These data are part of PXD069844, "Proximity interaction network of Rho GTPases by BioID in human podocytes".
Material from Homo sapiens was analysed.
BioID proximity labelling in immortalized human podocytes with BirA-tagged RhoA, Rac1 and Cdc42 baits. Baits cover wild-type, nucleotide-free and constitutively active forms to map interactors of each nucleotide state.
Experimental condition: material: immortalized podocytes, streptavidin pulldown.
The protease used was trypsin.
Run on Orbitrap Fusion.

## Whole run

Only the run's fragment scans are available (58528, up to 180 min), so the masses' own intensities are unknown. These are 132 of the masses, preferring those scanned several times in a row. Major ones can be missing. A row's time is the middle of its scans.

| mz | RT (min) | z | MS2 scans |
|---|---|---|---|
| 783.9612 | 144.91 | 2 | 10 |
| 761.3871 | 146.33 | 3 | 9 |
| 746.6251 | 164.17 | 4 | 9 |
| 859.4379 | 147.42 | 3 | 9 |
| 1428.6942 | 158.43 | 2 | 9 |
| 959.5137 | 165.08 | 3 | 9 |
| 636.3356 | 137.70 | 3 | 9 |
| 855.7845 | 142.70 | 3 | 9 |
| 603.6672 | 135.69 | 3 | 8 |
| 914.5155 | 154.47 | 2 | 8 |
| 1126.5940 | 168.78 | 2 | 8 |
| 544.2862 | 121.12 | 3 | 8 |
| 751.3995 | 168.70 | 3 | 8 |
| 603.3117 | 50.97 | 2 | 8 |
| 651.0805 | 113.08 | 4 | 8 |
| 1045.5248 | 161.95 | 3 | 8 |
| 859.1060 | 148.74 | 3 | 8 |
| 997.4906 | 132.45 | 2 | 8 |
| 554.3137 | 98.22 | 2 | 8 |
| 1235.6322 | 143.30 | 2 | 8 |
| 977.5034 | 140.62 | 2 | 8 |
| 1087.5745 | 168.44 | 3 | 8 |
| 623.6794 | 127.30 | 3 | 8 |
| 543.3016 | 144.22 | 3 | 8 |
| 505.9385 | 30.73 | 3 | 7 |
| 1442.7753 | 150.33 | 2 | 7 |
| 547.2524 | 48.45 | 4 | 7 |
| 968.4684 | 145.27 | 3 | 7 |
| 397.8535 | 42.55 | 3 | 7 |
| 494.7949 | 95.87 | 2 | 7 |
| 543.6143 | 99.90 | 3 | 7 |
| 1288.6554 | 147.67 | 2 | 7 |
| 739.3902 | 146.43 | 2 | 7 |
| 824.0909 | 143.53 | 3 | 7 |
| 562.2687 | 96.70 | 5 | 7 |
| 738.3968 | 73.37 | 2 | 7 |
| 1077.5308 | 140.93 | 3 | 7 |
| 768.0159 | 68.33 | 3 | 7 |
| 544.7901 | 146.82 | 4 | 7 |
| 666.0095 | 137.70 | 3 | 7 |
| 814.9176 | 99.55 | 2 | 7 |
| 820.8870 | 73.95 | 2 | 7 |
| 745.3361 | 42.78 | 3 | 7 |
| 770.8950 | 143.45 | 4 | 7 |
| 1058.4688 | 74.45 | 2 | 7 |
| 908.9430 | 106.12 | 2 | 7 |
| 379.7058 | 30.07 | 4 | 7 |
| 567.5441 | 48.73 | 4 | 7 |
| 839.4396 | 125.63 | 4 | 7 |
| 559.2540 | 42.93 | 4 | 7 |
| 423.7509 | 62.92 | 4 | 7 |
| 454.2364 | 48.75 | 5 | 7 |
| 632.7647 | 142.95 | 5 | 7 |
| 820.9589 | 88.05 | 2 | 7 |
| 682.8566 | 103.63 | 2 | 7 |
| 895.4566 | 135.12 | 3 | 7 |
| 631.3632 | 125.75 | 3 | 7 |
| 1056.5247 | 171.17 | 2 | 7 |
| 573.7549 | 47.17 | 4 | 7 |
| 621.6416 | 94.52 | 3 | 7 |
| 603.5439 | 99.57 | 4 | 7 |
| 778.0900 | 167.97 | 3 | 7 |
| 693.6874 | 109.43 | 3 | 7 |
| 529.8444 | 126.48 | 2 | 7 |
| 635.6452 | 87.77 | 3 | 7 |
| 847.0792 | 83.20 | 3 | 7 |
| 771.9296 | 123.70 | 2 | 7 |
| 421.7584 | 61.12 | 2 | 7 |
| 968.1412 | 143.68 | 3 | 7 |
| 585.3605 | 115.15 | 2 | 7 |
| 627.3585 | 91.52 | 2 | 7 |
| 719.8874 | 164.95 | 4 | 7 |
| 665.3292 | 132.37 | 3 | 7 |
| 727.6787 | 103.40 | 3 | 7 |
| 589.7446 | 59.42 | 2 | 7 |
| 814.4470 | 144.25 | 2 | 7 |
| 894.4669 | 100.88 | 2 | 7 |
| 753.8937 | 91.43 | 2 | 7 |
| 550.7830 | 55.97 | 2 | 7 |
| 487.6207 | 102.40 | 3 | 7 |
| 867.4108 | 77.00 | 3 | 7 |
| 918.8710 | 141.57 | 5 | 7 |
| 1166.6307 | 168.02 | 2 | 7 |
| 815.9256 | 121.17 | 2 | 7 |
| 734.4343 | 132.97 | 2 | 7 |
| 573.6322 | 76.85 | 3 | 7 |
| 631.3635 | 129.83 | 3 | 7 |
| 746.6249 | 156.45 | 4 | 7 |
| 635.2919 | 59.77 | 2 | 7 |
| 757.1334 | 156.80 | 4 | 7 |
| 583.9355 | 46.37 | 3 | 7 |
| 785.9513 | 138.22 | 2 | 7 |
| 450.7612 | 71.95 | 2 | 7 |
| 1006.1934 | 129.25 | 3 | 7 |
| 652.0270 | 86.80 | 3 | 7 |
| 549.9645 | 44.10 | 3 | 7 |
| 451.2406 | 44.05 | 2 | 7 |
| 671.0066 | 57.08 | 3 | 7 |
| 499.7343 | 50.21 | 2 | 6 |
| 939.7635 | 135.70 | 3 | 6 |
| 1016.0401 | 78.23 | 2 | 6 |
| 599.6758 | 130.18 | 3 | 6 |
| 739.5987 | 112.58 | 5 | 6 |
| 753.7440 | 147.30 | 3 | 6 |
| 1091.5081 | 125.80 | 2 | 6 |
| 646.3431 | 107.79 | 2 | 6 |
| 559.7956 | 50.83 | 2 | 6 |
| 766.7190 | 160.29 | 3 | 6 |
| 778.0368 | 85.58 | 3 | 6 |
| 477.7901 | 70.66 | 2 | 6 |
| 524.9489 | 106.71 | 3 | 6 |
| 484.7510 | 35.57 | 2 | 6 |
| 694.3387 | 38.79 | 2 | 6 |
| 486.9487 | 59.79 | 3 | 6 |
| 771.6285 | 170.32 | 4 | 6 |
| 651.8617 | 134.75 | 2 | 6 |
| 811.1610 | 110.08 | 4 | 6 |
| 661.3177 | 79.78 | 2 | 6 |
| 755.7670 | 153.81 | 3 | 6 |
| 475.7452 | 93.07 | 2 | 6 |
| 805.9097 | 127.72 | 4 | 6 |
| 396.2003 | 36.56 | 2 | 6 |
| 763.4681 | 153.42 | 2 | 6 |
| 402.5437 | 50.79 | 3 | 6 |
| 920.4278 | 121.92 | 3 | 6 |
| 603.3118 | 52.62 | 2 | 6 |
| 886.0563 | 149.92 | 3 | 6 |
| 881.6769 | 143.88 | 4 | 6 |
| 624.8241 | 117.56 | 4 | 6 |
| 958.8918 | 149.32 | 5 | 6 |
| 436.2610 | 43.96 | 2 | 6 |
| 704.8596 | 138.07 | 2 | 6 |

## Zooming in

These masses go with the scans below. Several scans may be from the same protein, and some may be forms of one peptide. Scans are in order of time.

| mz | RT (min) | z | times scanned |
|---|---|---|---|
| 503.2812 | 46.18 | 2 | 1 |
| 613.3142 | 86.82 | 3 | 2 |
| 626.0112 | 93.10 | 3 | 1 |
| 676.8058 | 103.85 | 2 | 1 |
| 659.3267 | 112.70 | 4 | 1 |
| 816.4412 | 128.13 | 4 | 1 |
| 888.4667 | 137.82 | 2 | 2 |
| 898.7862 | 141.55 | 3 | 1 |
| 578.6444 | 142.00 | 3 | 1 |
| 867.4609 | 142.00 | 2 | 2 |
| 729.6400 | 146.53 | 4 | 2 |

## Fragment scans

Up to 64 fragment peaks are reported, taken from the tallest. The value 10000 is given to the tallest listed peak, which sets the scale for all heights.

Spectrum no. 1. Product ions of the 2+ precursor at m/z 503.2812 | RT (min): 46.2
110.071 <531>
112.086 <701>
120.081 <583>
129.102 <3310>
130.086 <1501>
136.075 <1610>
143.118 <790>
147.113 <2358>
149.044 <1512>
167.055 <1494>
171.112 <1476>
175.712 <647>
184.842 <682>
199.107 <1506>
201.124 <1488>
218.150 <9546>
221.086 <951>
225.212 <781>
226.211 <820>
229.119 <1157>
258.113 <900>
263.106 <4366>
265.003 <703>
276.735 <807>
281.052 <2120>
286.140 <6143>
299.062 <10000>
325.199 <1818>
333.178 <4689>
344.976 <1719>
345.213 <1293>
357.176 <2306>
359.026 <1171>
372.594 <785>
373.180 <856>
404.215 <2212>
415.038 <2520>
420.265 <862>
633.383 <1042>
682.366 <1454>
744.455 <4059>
Identified fragments: -
Best candidate: unidentified

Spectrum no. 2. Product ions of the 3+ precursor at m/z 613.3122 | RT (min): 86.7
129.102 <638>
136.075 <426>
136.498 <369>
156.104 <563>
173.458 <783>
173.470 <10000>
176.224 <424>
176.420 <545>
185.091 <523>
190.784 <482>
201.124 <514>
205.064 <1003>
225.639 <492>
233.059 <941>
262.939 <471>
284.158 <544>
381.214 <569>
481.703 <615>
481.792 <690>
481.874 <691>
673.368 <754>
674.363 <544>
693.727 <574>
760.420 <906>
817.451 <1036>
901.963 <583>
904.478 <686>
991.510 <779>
Identified fragments:
y7 760.420
y8 +G 817.451
y9 +S 904.478
y10 +S 991.510
b2 +AC[+58.0055] 233.059
y1-H2O 129.102
a2 205.064
Best candidate: AC[+58.0055]LVTTVTSSGPSQSTIK
Est. probability: 0.90

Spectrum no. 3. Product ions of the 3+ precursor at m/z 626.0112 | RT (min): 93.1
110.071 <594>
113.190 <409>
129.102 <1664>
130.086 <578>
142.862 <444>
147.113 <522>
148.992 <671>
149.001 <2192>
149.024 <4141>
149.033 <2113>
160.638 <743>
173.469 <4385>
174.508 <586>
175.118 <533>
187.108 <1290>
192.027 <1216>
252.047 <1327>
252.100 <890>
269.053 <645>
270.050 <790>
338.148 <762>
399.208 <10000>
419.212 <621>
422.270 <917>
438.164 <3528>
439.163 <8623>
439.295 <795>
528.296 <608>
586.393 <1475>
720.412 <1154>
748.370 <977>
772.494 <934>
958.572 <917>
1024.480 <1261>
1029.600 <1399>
Identified fragments:
y1 +K 147.113
y6 586.393
y7 +K[+58.0055] 772.494
y8++ +A 422.270
y9 +D 958.572
y10 +A 1029.600
b3 +EAH 338.148
b7 748.370
y1-H2O 129.102
y1-NH3 130.086
H immonium 110.071
Best candidate: EAHEPLAVADAK[+58.0055]LGGVIK
Est. probability: 0.40
Alternative assignments: another sequence or form, probability 0.60

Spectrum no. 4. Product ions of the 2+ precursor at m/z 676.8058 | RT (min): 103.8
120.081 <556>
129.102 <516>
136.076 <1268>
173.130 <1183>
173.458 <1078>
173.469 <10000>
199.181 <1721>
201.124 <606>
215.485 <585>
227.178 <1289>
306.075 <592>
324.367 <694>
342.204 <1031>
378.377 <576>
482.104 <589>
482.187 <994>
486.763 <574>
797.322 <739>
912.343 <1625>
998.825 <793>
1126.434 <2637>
Identified fragments:
y6 797.322
y7 +D 912.343
y9 +DV 1126.434
b2 +IL 227.178
b3 +D 342.204
y1-H2O 129.102
a2 199.181
Best candidate: ILDVDWC[+58.0055]TSDK
Est. probability: 0.90

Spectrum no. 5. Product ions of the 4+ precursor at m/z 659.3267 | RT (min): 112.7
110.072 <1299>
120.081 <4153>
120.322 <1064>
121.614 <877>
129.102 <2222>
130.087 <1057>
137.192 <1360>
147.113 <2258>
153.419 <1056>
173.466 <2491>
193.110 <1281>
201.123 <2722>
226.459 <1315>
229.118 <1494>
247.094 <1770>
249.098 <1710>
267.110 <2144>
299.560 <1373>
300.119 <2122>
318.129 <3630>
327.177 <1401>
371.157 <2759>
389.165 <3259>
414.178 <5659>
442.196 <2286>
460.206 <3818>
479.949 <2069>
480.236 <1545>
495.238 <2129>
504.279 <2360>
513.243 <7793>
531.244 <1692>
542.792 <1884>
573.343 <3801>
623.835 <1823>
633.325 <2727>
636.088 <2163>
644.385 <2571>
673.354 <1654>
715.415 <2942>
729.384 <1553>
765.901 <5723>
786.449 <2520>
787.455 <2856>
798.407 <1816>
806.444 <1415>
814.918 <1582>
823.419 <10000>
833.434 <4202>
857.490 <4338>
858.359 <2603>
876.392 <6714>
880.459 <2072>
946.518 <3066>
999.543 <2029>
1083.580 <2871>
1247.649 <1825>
Identified fragments:
y1 +K 147.113
y5 504.279
y6 +E 633.325
y8 +TV 833.434
y9 +L 946.518
y10 +H 1083.580
y11++ +Y 623.835
y12++ +V 673.354
y14++ +GQ 765.901
y15++ +D 823.419
b2 +EH 267.110
b3 +F 414.178
b4 +V 513.243
b7 +FTD 876.392
b8++ +I 495.238
y1-H2O 129.102
y1-NH3 130.087
b2-H2O 249.098
TV internal 201.123
DI internal 229.118
H immonium 110.072
F immonium 120.081
Best candidate: EHFVFTDIDGQVYHLTVEGNSVK
Est. probability: 0.99

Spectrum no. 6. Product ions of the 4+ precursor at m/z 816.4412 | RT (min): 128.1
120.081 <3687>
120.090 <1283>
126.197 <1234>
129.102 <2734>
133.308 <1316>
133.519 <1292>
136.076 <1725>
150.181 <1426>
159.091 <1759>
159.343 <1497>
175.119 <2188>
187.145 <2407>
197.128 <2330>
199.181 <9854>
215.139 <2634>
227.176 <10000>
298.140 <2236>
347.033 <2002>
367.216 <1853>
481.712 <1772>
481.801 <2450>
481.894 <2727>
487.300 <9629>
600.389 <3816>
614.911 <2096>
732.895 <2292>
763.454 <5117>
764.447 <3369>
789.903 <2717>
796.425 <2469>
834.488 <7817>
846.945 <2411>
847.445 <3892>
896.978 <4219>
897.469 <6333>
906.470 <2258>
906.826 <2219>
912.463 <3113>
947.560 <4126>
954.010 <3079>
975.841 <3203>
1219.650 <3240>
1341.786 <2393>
Identified fragments:
y1 +R 175.119
y4 +PSK 487.300
y5 +L 600.389
y6 +Y 763.454
y7 +A 834.488
y8 +L 947.560
y13++ 789.903
y15++ +TL 896.978
b2 +IL 227.176
a2 199.181
IT-CO internal 187.145
IT-H2O internal 197.128
IT internal 215.139
F immonium 120.081
Y immonium 136.076
Best candidate: ILITQEKPSAEFITLNDC[+58.0055]LQLAYLPSKR
Est. probability: 0.90

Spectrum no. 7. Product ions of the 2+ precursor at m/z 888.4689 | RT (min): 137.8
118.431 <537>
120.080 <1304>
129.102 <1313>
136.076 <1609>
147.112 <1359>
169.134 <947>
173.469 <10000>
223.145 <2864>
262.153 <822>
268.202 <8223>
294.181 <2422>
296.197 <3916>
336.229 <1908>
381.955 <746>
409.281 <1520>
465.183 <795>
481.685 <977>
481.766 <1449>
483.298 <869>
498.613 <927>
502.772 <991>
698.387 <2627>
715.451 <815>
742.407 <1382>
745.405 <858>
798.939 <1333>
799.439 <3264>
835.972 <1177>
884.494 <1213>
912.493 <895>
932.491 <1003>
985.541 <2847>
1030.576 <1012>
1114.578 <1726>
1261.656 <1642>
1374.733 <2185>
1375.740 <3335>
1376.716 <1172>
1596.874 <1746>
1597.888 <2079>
Identified fragments:
y1 +K 147.112
y2 +F 294.181
y6 698.387
y8 +SV 884.494
y9 +T 985.541
y10 +E 1114.578
y11 +F 1261.656
y12 +L 1374.733
y1-H2O 129.102
F immonium 120.080
Y immonium 136.076
y12 13C 1375.740
Best candidate: [+42.0106]-M[+15.9949]LVLFETSVGYAIFK
Est. probability: 0.99

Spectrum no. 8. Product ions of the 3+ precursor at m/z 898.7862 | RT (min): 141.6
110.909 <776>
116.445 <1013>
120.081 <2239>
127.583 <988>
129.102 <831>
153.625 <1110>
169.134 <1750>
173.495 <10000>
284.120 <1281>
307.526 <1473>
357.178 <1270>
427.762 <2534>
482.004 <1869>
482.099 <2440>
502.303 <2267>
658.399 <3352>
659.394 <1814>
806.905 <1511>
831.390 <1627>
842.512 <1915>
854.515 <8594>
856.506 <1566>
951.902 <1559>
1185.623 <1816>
Identified fragments:
y4 502.303
y6 +GV 658.399
y8 +PV 854.515
y8++ 427.762
y1-H2O 129.102
F immonium 120.081
Best candidate: NSSSGVSPLYSPVSFC[+58.0055]GIPVGVLQNK
Est. probability: 0.60
Alternative assignments: another sequence or form, probability 0.40

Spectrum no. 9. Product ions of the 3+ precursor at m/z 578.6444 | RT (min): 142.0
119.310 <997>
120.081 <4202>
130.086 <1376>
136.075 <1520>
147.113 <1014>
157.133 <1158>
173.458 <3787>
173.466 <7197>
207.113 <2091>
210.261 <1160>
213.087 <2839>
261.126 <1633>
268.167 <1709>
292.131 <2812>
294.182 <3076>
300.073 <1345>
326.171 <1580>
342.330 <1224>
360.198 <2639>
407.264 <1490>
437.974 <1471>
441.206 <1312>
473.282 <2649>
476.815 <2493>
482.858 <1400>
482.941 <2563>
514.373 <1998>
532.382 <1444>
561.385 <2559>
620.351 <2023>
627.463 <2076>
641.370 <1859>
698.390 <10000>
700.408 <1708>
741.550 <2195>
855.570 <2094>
Relative to scan 7, this peptide measures about 42.01 Da lighter. The peaks in common include scan 7's y1, y2 and y6.
Identified fragments:
y1 +K 147.113
y2 +F 294.182
y3 +I 407.264
y5 +YA 641.370
y6 +G 698.390
b2 +M[+15.9949]L 261.126
b3 +V 360.198
b4 +L 473.282
b5 +F 620.351
y1-NH3 130.086
GYA internal 292.131
F immonium 120.081
Y immonium 136.075
Best candidate: M[+15.9949]LVLFETSVGYAIFK
Est. probability: 0.99

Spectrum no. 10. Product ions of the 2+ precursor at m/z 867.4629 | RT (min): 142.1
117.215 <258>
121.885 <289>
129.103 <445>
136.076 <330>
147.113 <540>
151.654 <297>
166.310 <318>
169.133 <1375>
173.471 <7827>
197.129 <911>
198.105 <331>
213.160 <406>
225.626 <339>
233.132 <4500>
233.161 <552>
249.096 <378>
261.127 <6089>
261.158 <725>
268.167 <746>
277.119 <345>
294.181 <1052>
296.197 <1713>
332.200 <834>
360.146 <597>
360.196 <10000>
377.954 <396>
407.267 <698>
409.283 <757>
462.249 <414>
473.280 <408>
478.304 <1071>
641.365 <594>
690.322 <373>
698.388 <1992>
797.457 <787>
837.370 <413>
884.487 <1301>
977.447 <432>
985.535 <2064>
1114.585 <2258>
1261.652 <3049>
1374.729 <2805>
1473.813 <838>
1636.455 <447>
The same neutral mass as scan 9, at another charge and at about the same time. Recurring here: that scan's b2, b3, b4, y1, y2, y3, y5 and y6.
Identified fragments:
y1 +K 147.113
y2 +F 294.181
y3 +I 407.267
y4 +A 478.304
y5 +Y 641.365
y6 +G 698.388
y7 +V 797.457
y8 +S 884.487
y9 +T 985.535
y10 +E 1114.585
y11 +F 1261.652
y12 +L 1374.729
y13 +V 1473.813
b2 +M[+15.9949]L 261.127
b3 +V 360.196
b4 +L 473.280
y1-H2O 129.103
b2-CH4SO 197.129
b3-CH4SO 296.197
b4-CH4SO 409.283
a2 233.132
a3 332.200
LV internal 213.160
LF internal 261.158
FE internal 277.119
Y immonium 136.076
Best candidate: M[+15.9949]LVLFETSVGYAIFK
Est. probability: 0.99

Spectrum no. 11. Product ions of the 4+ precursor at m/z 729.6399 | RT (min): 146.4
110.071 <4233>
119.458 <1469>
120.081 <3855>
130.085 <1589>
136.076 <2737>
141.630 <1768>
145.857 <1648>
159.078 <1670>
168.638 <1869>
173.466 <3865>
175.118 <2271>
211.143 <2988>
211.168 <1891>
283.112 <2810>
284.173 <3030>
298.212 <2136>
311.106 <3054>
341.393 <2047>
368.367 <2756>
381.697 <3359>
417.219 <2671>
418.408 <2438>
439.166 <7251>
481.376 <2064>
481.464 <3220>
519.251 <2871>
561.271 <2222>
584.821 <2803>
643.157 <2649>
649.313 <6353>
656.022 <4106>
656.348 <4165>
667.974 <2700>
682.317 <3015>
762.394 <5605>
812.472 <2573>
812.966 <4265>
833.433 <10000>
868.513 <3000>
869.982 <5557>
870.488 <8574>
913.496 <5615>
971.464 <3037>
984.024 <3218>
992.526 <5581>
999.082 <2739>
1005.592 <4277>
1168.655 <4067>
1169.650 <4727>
Identified fragments:
y2 +HK 284.173
y8 868.513
y9 +H 1005.592
y10 +Y 1168.655
y10++ 584.821
y15++ 812.472
y16++ +N[+0.9840] 869.982
y17++ +S 913.496
y19++ +GT 992.526
b2 +M[+15.9949]Y 311.106
b3 +Q 439.166
b5 +PL 649.313
b6 +L 762.394
b7 +A 833.433
y1-NH3 130.085
y19-NH3++ 984.024
a2 283.112
GT internal 159.078
LLA internal 298.212
H immonium 110.071
Y immonium 136.076
y15++ 13C 812.966
y16++ 13C 870.488
y10 13C 1169.650
Best candidate: M[+15.9949]YQPLLAVGTSN[+0.9840]GSVLVYHLTSGLLHK
Est. probability: 0.90

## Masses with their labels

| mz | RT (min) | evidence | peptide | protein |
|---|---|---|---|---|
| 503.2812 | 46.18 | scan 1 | no label | - |
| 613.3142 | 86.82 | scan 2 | AC[+58.0055]LVTTVTSSGPSQSTIK | WDR11 |
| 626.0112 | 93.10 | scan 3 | EAHEPLAVADAK[+58.0055]LGGVIK (only a guess) | NOP58, if the peptide is right |
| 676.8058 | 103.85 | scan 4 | ILDVDWC[+58.0055]TSDK | WDR11 |
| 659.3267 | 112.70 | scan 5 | EHFVFTDIDGQVYHLTVEGNSVK | WDR11 |
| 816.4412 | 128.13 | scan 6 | ILITQEKPSAEFITLNDC[+58.0055]LQLAYLPSKR | WDR11 |
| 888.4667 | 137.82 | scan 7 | [+42.0106]-M[+15.9949]LVLFETSVGYAIFK | NOP58 |
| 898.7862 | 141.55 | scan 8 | NSSSGVSPLYSPVSFC[+58.0055]GIPVGVLQNK (uncertain) | WDR11, if the peptide is right |
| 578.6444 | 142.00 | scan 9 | M[+15.9949]LVLFETSVGYAIFK | NOP58 |
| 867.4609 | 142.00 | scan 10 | M[+15.9949]LVLFETSVGYAIFK | NOP58 |
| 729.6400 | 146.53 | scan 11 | M[+15.9949]YQPLLAVGTSN[+0.9840]GSVLVYHLTSGLLHK | WDR11 |

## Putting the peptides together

- Scans 2, 4, 5, 6 and 11: 5 peptides of WD repeat-containing protein 11 (WDR11, Q9BZH6). These scans cover residues 230-257, 483-509, 677-699, 798-808 and 1034-1051 of its 1224 residues. Scan 8 may belong here too.